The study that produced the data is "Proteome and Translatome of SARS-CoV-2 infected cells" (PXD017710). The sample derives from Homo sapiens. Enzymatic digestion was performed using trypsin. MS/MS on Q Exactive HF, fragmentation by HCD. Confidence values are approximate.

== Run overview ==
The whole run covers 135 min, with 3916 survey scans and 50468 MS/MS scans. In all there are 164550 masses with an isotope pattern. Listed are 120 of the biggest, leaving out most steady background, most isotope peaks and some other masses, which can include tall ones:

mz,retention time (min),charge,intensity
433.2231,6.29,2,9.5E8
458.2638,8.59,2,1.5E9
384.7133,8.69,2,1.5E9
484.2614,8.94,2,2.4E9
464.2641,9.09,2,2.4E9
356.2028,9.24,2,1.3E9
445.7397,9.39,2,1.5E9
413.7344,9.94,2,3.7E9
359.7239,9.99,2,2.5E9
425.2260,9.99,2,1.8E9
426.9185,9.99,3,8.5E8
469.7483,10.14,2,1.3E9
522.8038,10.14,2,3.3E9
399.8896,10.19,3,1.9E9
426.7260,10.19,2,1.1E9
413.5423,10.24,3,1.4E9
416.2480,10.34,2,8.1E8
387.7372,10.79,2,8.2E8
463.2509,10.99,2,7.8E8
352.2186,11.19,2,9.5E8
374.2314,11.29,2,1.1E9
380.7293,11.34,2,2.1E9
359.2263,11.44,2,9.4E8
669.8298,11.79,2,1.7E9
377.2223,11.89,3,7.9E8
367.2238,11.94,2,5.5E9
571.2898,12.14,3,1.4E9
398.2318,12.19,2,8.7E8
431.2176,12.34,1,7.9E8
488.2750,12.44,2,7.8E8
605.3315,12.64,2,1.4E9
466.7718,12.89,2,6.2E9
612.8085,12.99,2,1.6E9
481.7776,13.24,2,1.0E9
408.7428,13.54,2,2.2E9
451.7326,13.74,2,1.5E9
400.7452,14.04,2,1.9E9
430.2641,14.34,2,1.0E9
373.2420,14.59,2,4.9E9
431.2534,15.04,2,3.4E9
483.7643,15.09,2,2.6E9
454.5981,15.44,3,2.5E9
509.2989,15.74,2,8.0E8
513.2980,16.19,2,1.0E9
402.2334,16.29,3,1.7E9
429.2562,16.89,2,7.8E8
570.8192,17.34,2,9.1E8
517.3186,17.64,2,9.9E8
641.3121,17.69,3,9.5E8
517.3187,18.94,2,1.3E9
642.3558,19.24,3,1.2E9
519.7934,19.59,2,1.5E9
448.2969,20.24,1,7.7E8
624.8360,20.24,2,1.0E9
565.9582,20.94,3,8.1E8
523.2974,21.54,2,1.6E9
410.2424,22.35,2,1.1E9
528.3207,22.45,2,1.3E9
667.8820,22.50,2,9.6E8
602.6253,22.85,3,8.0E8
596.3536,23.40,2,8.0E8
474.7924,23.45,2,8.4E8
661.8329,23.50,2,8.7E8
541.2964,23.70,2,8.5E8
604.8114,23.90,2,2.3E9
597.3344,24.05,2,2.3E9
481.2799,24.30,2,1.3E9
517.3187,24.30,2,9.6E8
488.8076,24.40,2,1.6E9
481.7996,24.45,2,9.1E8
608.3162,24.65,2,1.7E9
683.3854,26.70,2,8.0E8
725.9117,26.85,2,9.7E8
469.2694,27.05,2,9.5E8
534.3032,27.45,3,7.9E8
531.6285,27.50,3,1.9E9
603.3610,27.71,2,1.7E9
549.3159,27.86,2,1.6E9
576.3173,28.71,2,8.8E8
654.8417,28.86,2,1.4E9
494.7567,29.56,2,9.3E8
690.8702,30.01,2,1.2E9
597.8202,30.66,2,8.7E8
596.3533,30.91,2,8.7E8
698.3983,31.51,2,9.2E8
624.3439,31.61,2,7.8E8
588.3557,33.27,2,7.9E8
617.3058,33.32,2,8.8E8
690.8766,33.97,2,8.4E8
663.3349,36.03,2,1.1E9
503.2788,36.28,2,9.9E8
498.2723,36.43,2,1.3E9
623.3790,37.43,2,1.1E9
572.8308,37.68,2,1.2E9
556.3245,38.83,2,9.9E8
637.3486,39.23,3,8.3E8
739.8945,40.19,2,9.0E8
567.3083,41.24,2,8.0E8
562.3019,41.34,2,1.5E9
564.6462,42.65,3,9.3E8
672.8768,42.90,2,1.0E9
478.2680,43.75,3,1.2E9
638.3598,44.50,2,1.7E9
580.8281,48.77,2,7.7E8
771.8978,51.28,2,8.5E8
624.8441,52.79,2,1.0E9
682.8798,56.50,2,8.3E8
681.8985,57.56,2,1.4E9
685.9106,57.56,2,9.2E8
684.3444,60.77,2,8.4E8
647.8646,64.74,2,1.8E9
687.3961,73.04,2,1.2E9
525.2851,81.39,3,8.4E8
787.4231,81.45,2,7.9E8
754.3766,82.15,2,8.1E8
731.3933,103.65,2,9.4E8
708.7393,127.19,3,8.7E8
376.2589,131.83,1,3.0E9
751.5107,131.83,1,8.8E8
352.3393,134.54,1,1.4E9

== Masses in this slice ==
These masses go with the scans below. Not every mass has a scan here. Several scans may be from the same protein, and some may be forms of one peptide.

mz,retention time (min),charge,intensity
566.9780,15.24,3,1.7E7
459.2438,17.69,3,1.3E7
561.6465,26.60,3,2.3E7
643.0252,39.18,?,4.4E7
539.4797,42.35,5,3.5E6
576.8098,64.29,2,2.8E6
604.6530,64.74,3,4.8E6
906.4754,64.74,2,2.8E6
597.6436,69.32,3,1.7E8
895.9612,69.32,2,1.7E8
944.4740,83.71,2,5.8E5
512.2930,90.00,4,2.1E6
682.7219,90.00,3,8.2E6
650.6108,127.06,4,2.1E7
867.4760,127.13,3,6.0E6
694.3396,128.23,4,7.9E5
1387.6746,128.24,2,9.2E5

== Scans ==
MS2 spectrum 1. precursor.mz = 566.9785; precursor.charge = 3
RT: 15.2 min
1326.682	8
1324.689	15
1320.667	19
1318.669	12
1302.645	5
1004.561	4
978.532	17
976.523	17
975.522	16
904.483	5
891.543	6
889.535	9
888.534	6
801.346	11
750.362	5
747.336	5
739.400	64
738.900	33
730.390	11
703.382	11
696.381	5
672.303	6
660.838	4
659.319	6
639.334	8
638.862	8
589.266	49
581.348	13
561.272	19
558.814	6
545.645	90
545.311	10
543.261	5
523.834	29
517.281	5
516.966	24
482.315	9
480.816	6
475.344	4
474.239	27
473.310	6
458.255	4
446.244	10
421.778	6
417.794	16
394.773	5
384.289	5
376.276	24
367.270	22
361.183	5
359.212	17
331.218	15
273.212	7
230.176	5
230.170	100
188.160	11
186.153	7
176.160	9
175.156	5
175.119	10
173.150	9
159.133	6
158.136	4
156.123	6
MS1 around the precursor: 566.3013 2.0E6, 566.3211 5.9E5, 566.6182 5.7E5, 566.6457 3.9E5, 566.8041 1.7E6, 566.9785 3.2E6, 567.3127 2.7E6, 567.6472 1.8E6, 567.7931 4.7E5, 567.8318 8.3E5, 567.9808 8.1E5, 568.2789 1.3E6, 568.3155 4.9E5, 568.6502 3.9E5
Fragment annotation: intact tag at 230.170; a1 at 331.218; b1 at 359.212; y2^2 at 367.270; y1 at 376.276; y3^2 at 417.794; a2 at 446.244; y4-H2O^2 at 473.310; b2 at 474.239; y4^2 at 482.315; prec-CH4SO^3 at 545.645; a3 at 561.272; b3 at 589.266; b4-CH4SO at 672.303; b5-CH4SO at 801.346
Top candidate: (+229.16)-EDDM(+15.99)ETK(+229.16)K(+229.16) [very high]

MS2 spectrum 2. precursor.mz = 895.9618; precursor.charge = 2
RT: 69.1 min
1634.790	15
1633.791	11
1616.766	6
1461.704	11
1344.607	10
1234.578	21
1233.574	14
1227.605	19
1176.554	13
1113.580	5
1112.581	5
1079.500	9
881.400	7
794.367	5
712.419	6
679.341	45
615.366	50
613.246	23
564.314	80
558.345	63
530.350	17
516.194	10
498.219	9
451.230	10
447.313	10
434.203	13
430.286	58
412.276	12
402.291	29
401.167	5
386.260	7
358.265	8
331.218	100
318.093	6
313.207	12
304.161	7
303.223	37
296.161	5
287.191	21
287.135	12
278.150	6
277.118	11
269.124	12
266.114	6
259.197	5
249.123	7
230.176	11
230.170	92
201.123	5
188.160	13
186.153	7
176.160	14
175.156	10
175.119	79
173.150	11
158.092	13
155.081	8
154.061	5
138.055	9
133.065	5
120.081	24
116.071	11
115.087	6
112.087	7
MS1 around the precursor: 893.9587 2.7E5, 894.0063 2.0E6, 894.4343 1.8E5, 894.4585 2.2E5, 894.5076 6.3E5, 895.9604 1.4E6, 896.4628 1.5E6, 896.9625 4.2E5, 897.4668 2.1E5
Fragment annotation: immonium R-NH3 at 112.087; immonium F at 120.081; internal GP at 155.081; y1-NH3 at 158.092; y1 at 175.119; intact tag at 230.170; internal FE-CO at 249.123; internal FE at 277.118; internal PPT-H2O at 278.150; y2-NH3 at 287.135; internal PPT at 296.161; a1 at 303.223; y2 at 304.161; internal SDD at 318.093; b1 at 331.218; internal PTSD at 401.167; a2 at 402.291; b2-H2O at 412.276; b2 at 430.286; y3-NH3 at 434.203; y3 at 451.230; internal PPTSD at 498.219; internal PTSDD at 516.194; a3 at 530.350; b3 at 558.345; y4 at 564.314; internal PPTSDD at 613.246; b4 at 615.366; y5 at 679.341; b5 at 712.419; y6 at 794.367; y7 at 881.400; y9 at 1079.500; b9 at 1112.581; b9 13C at 1113.580; y10 at 1176.554; b10 at 1227.605; y11 at 1233.574; y11 13C at 1234.578; y12-NH3 at 1344.607
Top candidate: (+229.16)-TVQGPPTSDDIFER [very high]

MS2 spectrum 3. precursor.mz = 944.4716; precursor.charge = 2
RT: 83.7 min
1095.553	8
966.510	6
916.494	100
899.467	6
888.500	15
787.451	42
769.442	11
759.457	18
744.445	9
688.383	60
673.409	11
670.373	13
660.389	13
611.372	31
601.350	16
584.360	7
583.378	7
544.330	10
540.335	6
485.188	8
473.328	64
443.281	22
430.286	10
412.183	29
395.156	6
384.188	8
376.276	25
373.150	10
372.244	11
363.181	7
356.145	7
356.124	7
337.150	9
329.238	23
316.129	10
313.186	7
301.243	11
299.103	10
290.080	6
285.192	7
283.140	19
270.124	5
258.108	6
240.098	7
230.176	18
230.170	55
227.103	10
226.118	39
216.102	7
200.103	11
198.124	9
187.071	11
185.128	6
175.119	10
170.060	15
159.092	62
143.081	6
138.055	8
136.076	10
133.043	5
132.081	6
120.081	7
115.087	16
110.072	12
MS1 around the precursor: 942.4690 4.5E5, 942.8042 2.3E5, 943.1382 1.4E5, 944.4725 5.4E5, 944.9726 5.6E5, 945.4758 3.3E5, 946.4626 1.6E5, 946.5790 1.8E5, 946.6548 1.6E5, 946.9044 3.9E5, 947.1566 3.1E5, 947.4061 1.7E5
Fragment annotation: immonium W at 159.092; intact tag at 230.170; internal EGA-H2O at 240.098; internal EGA at 258.108; internal PQG at 283.140; a1 at 301.243; b1 at 329.238; internal GEW at 373.150; internal EPQG at 412.183; b2 at 430.286; b3 at 544.330; b4 at 601.350; a5 at 660.389; b5-H2O at 670.373; b5 at 688.383; a6 at 759.457; b6-H2O at 769.442; b6 at 787.451; a7 at 888.500; b7-NH3 at 899.467; b7 at 916.494
Top candidate: (+229.16)-VTNGSVEPQGEWEGAV [high]

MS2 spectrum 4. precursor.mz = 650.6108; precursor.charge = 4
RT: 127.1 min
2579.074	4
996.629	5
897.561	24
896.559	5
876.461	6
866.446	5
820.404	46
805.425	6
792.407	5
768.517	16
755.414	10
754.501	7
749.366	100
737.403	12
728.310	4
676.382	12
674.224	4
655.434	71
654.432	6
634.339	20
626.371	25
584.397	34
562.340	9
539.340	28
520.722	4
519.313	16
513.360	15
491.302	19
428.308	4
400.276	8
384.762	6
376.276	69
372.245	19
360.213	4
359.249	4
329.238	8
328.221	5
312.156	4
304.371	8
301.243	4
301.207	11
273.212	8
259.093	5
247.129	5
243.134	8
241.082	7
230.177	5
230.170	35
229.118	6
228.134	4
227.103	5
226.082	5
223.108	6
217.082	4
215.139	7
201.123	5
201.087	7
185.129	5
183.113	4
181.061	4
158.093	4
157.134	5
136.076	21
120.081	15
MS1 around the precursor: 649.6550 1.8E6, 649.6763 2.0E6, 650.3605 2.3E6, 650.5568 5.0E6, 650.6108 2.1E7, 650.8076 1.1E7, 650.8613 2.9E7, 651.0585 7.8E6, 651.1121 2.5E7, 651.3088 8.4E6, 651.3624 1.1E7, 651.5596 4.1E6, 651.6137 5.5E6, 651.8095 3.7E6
Fragment annotation: intact tag at 230.170; a1 at 301.243; b1 at 329.238; y1-NH3 at 359.249; y1 at 376.276; b2 at 400.276; y2 at 491.302; b3 at 513.360; y3 at 562.340; b4 at 584.397; b5 at 655.434; y4 at 676.382; b6 at 768.517; y5 at 805.425; y6 at 876.461; b7 at 897.561; b8 at 996.629
Top candidate: (+229.16)-VAIAALEVLEEENLAENADK(+229.16) [very high]

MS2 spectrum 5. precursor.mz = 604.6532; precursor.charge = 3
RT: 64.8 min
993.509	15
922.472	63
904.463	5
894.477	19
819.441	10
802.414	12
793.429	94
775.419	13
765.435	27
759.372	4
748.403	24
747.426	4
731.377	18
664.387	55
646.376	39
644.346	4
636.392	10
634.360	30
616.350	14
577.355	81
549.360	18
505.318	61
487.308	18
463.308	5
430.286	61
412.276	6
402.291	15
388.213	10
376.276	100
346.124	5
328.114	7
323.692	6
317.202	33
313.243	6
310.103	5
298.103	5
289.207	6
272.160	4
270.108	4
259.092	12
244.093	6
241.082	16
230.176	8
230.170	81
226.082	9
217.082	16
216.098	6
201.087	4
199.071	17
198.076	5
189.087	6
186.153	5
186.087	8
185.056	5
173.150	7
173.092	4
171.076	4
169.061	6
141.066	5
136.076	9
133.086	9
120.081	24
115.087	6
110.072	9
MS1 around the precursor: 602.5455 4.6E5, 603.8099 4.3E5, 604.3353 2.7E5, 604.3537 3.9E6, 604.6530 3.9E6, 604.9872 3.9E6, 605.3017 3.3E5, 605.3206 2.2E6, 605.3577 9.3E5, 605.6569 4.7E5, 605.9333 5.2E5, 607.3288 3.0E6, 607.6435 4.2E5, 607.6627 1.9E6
Fragment annotation: immonium F at 120.081; internal EA-CO at 173.092; internal AN at 186.087; internal SE-CO at 189.087; internal SE-H2O at 199.071; internal EA at 201.087; internal NE-CO at 216.098; internal SE at 217.082; internal NE-H2O at 226.082; intact tag at 230.170; internal EE-H2O at 241.082; internal NE at 244.093; internal EE at 259.092; a1 at 289.207; b1 at 317.202; internal SEE-H2O at 328.114; internal SEE at 346.124; y1 at 376.276; a2 at 402.291; b2-H2O at 412.276; b2 at 430.286; y2-H2O at 487.308; y2 at 505.318; a3 at 549.360; b3 at 577.355; y3-H2O at 616.350; y3 at 634.360; a4 at 636.392; b4-H2O at 646.376; b4 at 664.387; y4-NH3 at 731.377; y4 at 748.403; a5 at 765.435; b5-H2O at 775.419; b5 at 793.429; y5-NH3 at 802.414; y5 at 819.441; a6 at 894.477; b6-H2O at 904.463; b6 at 922.472; b7 at 993.509
Top candidate: (+229.16)-SLFSEEAANEEK(+229.16) [very high]

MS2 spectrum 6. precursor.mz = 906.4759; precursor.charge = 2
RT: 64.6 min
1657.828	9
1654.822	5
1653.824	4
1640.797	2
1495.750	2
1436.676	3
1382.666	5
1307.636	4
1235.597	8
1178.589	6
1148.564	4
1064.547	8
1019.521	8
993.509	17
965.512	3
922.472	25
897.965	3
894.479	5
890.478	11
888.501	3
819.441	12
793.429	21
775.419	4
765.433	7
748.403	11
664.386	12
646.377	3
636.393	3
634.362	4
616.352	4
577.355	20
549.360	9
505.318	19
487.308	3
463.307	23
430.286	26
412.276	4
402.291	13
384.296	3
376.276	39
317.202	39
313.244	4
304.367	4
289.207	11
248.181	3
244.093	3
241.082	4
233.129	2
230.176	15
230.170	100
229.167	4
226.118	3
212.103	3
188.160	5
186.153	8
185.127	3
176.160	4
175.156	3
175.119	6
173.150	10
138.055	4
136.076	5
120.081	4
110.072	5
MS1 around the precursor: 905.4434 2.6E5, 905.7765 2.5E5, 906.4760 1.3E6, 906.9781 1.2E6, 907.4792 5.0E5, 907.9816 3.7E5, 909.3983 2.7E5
Same neutral mass as scan 5, in a different charge state and at about the same time. Recurring here: that scan's b5, b6, b7, y1, y2, y3, y4 and y5.
Fragment annotation: immonium F at 120.081; intact tag at 230.170; internal NE at 244.093; a1 at 289.207; b1 at 317.202; y1 at 376.276; a2 at 402.291; b2-H2O at 412.276; b2 at 430.286; y2-H2O at 487.308; y2 at 505.318; a3 at 549.360; b3 at 577.355; y3-H2O at 616.352; y3 at 634.362; a4 at 636.393; b4-H2O at 646.377; b4 at 664.386; y4 at 748.403; a5 at 765.433; b5-H2O at 775.419; b5 at 793.429; y5 at 819.441; y6 at 890.478; a6 at 894.479; prec-NH3^2 at 897.965; b6 at 922.472; a7 at 965.512; b7 at 993.509; y7 at 1019.521; b8 at 1064.547; y8 at 1148.564; b9 at 1178.589; y9 at 1235.597; b10 at 1307.636; y10 at 1382.666; b11 at 1436.676; y11 at 1495.750
Top candidate: (+229.16)-SLFSEEAANEEK(+229.16) [very high]

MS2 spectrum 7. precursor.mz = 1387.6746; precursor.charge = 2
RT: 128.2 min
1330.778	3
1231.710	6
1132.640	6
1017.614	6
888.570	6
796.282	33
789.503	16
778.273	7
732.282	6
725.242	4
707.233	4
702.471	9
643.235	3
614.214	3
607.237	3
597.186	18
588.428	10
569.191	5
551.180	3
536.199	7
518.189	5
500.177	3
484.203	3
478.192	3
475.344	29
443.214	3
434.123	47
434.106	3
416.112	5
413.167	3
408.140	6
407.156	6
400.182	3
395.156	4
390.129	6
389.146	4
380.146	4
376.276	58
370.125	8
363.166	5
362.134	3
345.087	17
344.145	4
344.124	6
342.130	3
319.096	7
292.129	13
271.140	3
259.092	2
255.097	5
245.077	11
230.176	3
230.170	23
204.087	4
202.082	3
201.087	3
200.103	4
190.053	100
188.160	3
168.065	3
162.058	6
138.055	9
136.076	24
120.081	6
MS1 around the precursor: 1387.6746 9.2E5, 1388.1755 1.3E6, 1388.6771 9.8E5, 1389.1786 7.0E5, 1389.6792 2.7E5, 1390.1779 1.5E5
Fragment annotation: immonium F at 120.081; immonium Y at 136.076; a1 at 162.058; b1 at 190.053; internal QA at 200.103; internal AE at 201.087; internal SN at 202.082; intact tag at 230.170; internal ED at 245.077; b2-CH4SO at 255.097; internal EE at 259.092; internal QAA at 271.140; internal YQ at 292.129; b2 at 319.096; internal VDE at 344.145; internal YQA at 363.166; b3-CH4SO at 370.125; y1 at 376.276; internal EDY-H2O at 390.129; internal QAAE at 400.182; internal DYQ at 407.156; internal EDY at 408.140; b3-H2O at 416.112; b3 at 434.123; internal VVDE at 443.214; y2 at 475.344; internal DYQA at 478.192; internal EDYQ at 536.199; a4 at 569.191; y3 at 588.428; b4 at 597.186; y4 at 702.471; b5-H2O at 707.233; b5 at 725.242; b6-CH4SO at 732.282; b6-H2O at 778.273; y5 at 789.503; b6 at 796.282; y6 at 888.570; y7 at 1017.614; y8 at 1132.640; y9 at 1231.710; y10 at 1330.778
Top candidate: (+42.01)-M(+15.99)EDYQAAEETAFVVDEVSNIVK(+229.16) [very high]

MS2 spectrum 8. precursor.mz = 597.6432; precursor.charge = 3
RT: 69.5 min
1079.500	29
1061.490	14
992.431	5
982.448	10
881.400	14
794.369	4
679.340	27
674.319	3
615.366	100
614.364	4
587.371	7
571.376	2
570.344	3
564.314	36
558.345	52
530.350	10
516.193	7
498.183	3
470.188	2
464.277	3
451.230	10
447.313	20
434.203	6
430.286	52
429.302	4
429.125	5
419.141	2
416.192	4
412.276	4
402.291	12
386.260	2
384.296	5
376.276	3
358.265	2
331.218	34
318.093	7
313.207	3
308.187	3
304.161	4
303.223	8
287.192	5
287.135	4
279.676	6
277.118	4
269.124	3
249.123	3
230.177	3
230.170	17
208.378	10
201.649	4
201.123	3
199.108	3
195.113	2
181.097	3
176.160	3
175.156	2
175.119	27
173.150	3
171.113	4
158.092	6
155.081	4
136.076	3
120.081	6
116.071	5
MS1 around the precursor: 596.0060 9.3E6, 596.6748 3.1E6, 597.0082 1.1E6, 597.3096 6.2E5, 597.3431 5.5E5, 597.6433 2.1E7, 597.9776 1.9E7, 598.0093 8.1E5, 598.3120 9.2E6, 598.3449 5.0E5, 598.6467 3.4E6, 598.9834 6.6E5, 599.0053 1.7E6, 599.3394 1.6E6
The same neutral mass as scan 2, at another charge and at about the same time. Recurring here: that scan's y1, y2, y3, y4, y5, y6, y7 and y9.
Fragment annotation: immonium F at 120.081; internal GP at 155.081; y1-NH3 at 158.092; internal PT-CO at 171.113; y1 at 175.119; internal PT-H2O at 181.097; internal PP at 195.113; internal PT at 199.108; intact tag at 230.170; internal FE-CO at 249.123; internal FE at 277.118; y2-NH3 at 287.135; a1 at 303.223; y2 at 304.161; internal SDD at 318.093; b1 at 331.218; a2 at 402.291; b2-H2O at 412.276; internal TSDD at 419.141; b2 at 430.286; y3-NH3 at 434.203; y3 at 451.230; internal PTSDD at 516.193; a3 at 530.350; b3 at 558.345; y4 at 564.314; a4 at 587.371; b4 at 615.366; y5 at 679.340; y6 at 794.369; y7 at 881.400; y8 at 982.448; y9-H2O at 1061.490; y9 at 1079.500
Top candidate: (+229.16)-TVQGPPTSDDIFER [very high]

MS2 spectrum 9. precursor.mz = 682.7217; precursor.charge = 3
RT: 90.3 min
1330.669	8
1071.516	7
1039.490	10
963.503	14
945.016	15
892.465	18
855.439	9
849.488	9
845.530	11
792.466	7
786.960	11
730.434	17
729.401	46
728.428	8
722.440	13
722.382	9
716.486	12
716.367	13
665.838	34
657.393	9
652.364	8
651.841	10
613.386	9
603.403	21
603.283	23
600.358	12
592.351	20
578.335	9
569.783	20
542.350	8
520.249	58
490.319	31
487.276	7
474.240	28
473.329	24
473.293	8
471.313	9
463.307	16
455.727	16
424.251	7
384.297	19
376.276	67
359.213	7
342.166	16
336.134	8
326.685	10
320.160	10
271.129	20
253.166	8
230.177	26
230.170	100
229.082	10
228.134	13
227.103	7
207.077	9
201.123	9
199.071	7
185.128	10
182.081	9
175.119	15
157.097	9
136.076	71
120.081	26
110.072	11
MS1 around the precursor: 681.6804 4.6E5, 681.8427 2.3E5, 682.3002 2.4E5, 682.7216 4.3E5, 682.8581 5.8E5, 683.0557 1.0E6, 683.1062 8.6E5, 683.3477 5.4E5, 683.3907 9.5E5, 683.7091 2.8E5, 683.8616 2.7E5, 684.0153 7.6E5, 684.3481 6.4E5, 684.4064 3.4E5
Fragment annotation: intact tag at 230.170; b1 at 359.213; y1 at 376.276; y2-NH3 at 473.293; b2 at 474.240; y2 at 490.319; b3 at 603.283; y3 at 603.403; b9^2 at 665.838; b4 at 716.367; y4 at 716.486; b10^2 at 722.382; y10^2 at 722.440; y11^2 at 786.960; y5 at 845.530; b5-NH3 at 855.439; b7-NH3 at 1071.516; b9 at 1330.669
Top candidate: (+229.16)-EDELRESIEIINK(+229.16) [very high]

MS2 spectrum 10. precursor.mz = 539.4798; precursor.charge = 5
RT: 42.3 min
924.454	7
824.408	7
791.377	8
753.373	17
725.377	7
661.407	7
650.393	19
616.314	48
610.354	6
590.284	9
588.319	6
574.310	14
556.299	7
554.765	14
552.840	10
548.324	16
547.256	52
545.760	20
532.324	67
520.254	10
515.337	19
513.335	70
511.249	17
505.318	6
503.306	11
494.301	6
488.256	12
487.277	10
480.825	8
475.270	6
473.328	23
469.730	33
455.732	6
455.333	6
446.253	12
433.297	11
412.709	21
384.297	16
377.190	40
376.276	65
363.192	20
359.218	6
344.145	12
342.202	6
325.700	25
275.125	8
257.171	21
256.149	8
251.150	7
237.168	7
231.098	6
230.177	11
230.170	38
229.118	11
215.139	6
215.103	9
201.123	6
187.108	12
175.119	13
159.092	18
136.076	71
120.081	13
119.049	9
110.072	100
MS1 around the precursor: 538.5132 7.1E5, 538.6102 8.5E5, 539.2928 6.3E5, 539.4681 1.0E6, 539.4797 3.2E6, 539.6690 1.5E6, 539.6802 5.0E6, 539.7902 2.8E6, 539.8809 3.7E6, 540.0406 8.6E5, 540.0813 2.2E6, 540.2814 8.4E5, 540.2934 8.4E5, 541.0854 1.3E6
Fragment annotation: immonium H at 110.072; immonium Y at 136.076; internal DV-CO at 187.108; internal VE-CO at 201.123; internal DV at 215.103; internal VE at 229.118; intact tag at 230.170; internal LH at 251.150; y2^2 at 257.171; internal HH at 275.125; y3^2 at 325.700; internal VEL at 342.202; internal DVE at 344.145; y1 at 376.276; b4^2 at 377.190; b5^2 at 412.709; b6^2 at 469.730; b2 at 488.256; y6-H2O^2 at 494.301; y6^2 at 503.306; b7-H2O^2 at 511.249; y2 at 513.335; b7^2 at 520.254; y7^2 at 552.840; b8-H2O^2 at 554.765; a3 at 588.319; b9-H2O^2 at 590.284; y8^2 at 610.354; b3 at 616.314; y3 at 650.393; a4 at 725.377; b4 at 753.373; b5 at 824.408
Top candidate: (+229.16)-EEQHANTSANYDVELLHHK(+229.16) [very high]

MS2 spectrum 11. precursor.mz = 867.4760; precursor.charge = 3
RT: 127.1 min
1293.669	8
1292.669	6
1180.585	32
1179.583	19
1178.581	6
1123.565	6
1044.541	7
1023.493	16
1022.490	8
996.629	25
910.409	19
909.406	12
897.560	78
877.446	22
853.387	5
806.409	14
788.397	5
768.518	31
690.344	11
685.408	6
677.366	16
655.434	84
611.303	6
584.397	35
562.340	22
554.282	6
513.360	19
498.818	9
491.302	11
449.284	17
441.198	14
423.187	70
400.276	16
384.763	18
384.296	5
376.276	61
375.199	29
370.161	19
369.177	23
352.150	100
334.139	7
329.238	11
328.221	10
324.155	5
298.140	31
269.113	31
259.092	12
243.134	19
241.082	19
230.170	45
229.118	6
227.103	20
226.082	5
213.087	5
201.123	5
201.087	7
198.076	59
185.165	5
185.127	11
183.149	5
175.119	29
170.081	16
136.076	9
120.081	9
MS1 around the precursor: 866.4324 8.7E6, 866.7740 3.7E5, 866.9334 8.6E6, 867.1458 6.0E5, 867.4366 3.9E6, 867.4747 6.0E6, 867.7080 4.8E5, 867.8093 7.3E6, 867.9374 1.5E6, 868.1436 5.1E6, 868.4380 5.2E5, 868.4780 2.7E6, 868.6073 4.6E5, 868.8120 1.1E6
Against scan 4, this peptide measures about 0.99 Da heavier. The peaks in common include that scan's b4, b5, b6, b7, b8, y1, y2 and y3. Shifted by that mass: that scan's y4 to 677.366, y5 to 806.409, y6 to 877.446.
Fragment annotation: intact tag at 230.170; b1 at 329.238; y1 at 376.276; b2 at 400.276; y2 at 491.302; b3 at 513.360; y3 at 562.340; b4 at 584.397; b5 at 655.434; y4 at 677.366; b6 at 768.518; y5-H2O at 788.397; y5 at 806.409; y6 at 877.446; b7 at 897.560; b8 at 996.629
Top candidate: (+229.16)-VAIAALEVLEEENLAEN(+0.98)ADK(+229.16) [very high]

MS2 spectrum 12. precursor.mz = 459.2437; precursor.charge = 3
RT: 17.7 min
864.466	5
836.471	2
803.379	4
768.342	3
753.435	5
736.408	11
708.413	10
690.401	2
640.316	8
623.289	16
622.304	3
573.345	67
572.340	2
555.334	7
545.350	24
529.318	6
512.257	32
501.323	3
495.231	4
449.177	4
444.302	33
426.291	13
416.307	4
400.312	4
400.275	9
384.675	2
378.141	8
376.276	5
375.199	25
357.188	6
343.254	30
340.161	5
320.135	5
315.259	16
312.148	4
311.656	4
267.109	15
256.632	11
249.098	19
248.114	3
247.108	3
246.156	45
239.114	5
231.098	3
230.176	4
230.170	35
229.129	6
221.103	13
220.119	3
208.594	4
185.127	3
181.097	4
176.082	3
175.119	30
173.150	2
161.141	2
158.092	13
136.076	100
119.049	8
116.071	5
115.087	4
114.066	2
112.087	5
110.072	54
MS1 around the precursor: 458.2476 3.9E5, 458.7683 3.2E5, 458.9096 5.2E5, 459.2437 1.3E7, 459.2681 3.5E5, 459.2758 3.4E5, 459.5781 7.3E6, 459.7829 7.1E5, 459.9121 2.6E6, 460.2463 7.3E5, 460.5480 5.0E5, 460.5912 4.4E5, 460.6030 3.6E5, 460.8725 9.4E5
Fragment annotation: immonium H at 110.072; immonium R-NH3 at 112.087; immonium Y at 136.076; y1-NH3 at 158.092; y1 at 175.119; y2-NH3 at 229.129; intact tag at 230.170; internal TE at 231.098; internal HE-CO at 239.114; y2 at 246.156; internal HE-H2O at 249.098; y4^2 at 256.632; internal HE at 267.109; y5-H2O^2 at 311.656; y5-NH3^2 at 312.148; a1 at 315.259; b1 at 343.254; y3-H2O at 357.188; y3 at 375.199; a2 at 416.307; b2-H2O at 426.291; b2 at 444.302; y4-NH3 at 495.231; y4 at 512.257; a3 at 545.350; b3-H2O at 555.334; b3 at 573.345; y5-H2O at 622.304; y5-NH3 at 623.289; y5 at 640.316; a4 at 708.413; b4 at 736.408; y6 at 803.379; a5 at 836.471; b5 at 864.466
Top candidate: (+229.16)-ITEYQHEAR [very high]

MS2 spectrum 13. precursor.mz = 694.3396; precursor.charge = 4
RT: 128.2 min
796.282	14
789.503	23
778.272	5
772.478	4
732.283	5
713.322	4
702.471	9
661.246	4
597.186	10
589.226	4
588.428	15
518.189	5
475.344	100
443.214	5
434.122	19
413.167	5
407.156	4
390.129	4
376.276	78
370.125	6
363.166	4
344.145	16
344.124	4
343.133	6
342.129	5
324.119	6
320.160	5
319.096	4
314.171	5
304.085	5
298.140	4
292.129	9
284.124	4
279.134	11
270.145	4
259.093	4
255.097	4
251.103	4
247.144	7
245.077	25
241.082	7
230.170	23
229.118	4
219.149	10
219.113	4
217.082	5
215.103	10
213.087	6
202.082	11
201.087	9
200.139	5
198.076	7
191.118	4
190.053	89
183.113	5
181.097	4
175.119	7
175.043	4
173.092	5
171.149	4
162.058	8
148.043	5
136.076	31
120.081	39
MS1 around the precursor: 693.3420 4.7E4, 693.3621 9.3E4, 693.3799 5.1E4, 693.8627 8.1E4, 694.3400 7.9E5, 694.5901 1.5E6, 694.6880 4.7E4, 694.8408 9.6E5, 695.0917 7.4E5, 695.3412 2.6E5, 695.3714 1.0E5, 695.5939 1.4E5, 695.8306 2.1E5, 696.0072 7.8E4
Same neutral mass as scan 7, in a different charge state and at about the same time. The peaks in common include scan 7's b3, b4, b6, y1, y2, y3, y4 and y5.
Fragment annotation: immonium F at 120.081; immonium Y at 136.076; a1 at 162.058; internal TA at 173.092; b1 at 190.053; internal AF-CO at 191.118; internal AE at 201.087; internal SN at 202.082; internal VD at 215.103; internal ED-CO at 217.082; internal AF at 219.113; internal FV-CO at 219.149; internal EV at 229.118; intact tag at 230.170; internal EE-H2O at 241.082; internal ED at 245.077; internal FV at 247.144; b2-CH4SO at 255.097; internal EE at 259.093; internal YQ at 292.129; internal VVD at 314.171; b2 at 319.096; internal TAF at 320.160; internal VDE at 344.145; internal YQA at 363.166; b3-CH4SO at 370.125; y1 at 376.276; internal DYQ at 407.156; b3 at 434.122; internal VVDE at 443.214; y2 at 475.344; y3 at 588.428; b4 at 597.186; b5-CH4SO at 661.246; y4 at 702.471; b6-CH4SO at 732.283; y5-NH3 at 772.478; b6-H2O at 778.272; y5 at 789.503; b6 at 796.282
Top candidate: (+42.01)-M(+15.99)EDYQAAEETAFVVDEVSNIVK(+229.16) [high]

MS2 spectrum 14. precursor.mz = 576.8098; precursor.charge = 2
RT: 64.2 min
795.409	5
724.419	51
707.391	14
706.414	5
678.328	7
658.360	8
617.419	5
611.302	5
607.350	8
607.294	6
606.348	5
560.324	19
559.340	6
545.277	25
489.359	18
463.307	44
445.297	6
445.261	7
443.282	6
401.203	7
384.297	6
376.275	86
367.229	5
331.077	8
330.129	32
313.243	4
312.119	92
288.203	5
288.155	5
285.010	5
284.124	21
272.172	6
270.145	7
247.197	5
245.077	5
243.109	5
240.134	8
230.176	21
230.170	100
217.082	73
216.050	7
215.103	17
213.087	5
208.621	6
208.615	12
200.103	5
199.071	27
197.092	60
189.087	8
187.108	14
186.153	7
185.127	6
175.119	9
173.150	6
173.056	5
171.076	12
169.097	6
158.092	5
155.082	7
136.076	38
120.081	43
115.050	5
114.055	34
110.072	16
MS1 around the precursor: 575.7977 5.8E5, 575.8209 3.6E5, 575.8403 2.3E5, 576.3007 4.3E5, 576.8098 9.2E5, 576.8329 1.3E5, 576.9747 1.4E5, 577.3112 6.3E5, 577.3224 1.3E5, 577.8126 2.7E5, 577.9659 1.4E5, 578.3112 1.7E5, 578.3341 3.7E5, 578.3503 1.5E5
Fragment annotation: b1 at 114.055; immonium F at 120.081; a2 at 187.108; internal TD-CO at 189.087; b2-H2O at 197.092; internal TD-H2O at 199.071; b2 at 215.103; internal TD at 217.082; intact tag at 230.170; b3-H2O at 312.119; b3 at 330.129; y1 at 376.275; y2-H2O at 445.297; y2 at 463.307; y3-H2O at 559.340; y3-NH3 at 560.324; y4-H2O at 706.414; y4-NH3 at 707.391; y4 at 724.419
Top candidate: (+42.01)-ATDVFNSK(+229.16) [very high]

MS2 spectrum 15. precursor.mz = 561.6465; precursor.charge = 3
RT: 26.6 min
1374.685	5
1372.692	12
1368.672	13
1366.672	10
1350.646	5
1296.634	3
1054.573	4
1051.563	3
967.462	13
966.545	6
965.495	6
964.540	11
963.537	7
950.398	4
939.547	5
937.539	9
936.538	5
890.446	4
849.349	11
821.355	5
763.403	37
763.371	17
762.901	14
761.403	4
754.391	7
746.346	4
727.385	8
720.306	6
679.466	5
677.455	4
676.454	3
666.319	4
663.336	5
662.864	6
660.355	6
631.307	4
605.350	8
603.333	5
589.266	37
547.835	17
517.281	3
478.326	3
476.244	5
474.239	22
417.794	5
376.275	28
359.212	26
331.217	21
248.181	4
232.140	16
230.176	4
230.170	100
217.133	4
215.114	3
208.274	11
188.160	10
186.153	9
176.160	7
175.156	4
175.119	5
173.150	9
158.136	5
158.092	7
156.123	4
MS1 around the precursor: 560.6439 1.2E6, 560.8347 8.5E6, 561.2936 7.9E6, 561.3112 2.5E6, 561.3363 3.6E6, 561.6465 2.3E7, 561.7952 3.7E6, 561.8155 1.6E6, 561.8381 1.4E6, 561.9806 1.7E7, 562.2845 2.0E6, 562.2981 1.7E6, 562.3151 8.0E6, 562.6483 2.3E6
Compared with scan 1, the neutral mass is about 16.00 Da lighter. Recurring here: scan 1's b1, b2, b3, y1 and y3^2.
Fragment annotation: intact tag at 230.170; a1 at 331.217; b1 at 359.212; y1 at 376.275; y3^2 at 417.794; b2 at 474.239; y5^2 at 547.835; b3 at 589.266; y6^2 at 605.350; y7^2 at 662.864; b4 at 720.306; a5 at 821.355; b5 at 849.349; b6 at 950.398
Top candidate: (+229.16)-EDDMETK(+229.16)K(+229.16) [very high]
Likely interfering peptide: (+229.16)-EPFGTEGR (2+, m/z 561.29): y1 at 175.119; y2 at 232.140; b3 at 603.333; b4 at 660.355; y6 at 666.319; b5 at 761.403; y7 at 763.371; b6 at 890.446

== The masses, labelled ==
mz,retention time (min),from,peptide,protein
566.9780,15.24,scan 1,(+229.16)-EDDM(+15.99)ETK(+229.16)K(+229.16),PPME1
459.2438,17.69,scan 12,(+229.16)-ITEYQHEAR,INTS13
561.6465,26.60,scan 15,(+229.16)-EDDMETK(+229.16)K(+229.16),PPME1
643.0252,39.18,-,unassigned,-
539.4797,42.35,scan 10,(+229.16)-EEQHANTSANYDVELLHHK(+229.16),INTS13
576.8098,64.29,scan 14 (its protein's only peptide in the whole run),(+42.01)-ATDVFNSK(+229.16),TNFAIP8 (rests on one peptide)
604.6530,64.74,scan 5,(+229.16)-SLFSEEAANEEK(+229.16),SRA1
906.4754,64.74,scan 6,(+229.16)-SLFSEEAANEEK(+229.16),SRA1
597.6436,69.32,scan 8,(+229.16)-TVQGPPTSDDIFER,OAT
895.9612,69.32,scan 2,(+229.16)-TVQGPPTSDDIFER,OAT
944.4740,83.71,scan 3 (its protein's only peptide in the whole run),(+229.16)-VTNGSVEPQGEWEGAV,GPR107 (rests on one peptide)
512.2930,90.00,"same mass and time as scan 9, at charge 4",(+229.16)-EDELRESIEIINK(+229.16),OAT
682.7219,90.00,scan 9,(+229.16)-EDELRESIEIINK(+229.16),OAT
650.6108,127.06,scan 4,(+229.16)-VAIAALEVLEEENLAENADK(+229.16),OAT
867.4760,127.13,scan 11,(+229.16)-VAIAALEVLEEENLAEN(+0.98)ADK(+229.16),OAT
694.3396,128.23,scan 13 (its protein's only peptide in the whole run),(+42.01)-M(+15.99)EDYQAAEETAFVVDEVSNIVK(+229.16),DYNLT1 (rests on one peptide)
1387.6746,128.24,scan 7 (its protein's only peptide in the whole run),(+42.01)-M(+15.99)EDYQAAEETAFVVDEVSNIVK(+229.16),DYNLT1 (rests on one peptide)

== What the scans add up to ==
- Scans 2, 4, 8, 9 and 11: 3 peptides of Ornithine aminotransferase, mitochondrial (OAT, P04181). These scans cover residues 33-46, 332-351 and 422-434 of its 439 residues.
- Scans 10 and 12: 2 peptides of Integrator complex subunit 13 (INTS13, Q9NVM9). These scans cover residues 136-144 and 269-287 of its 706 residues.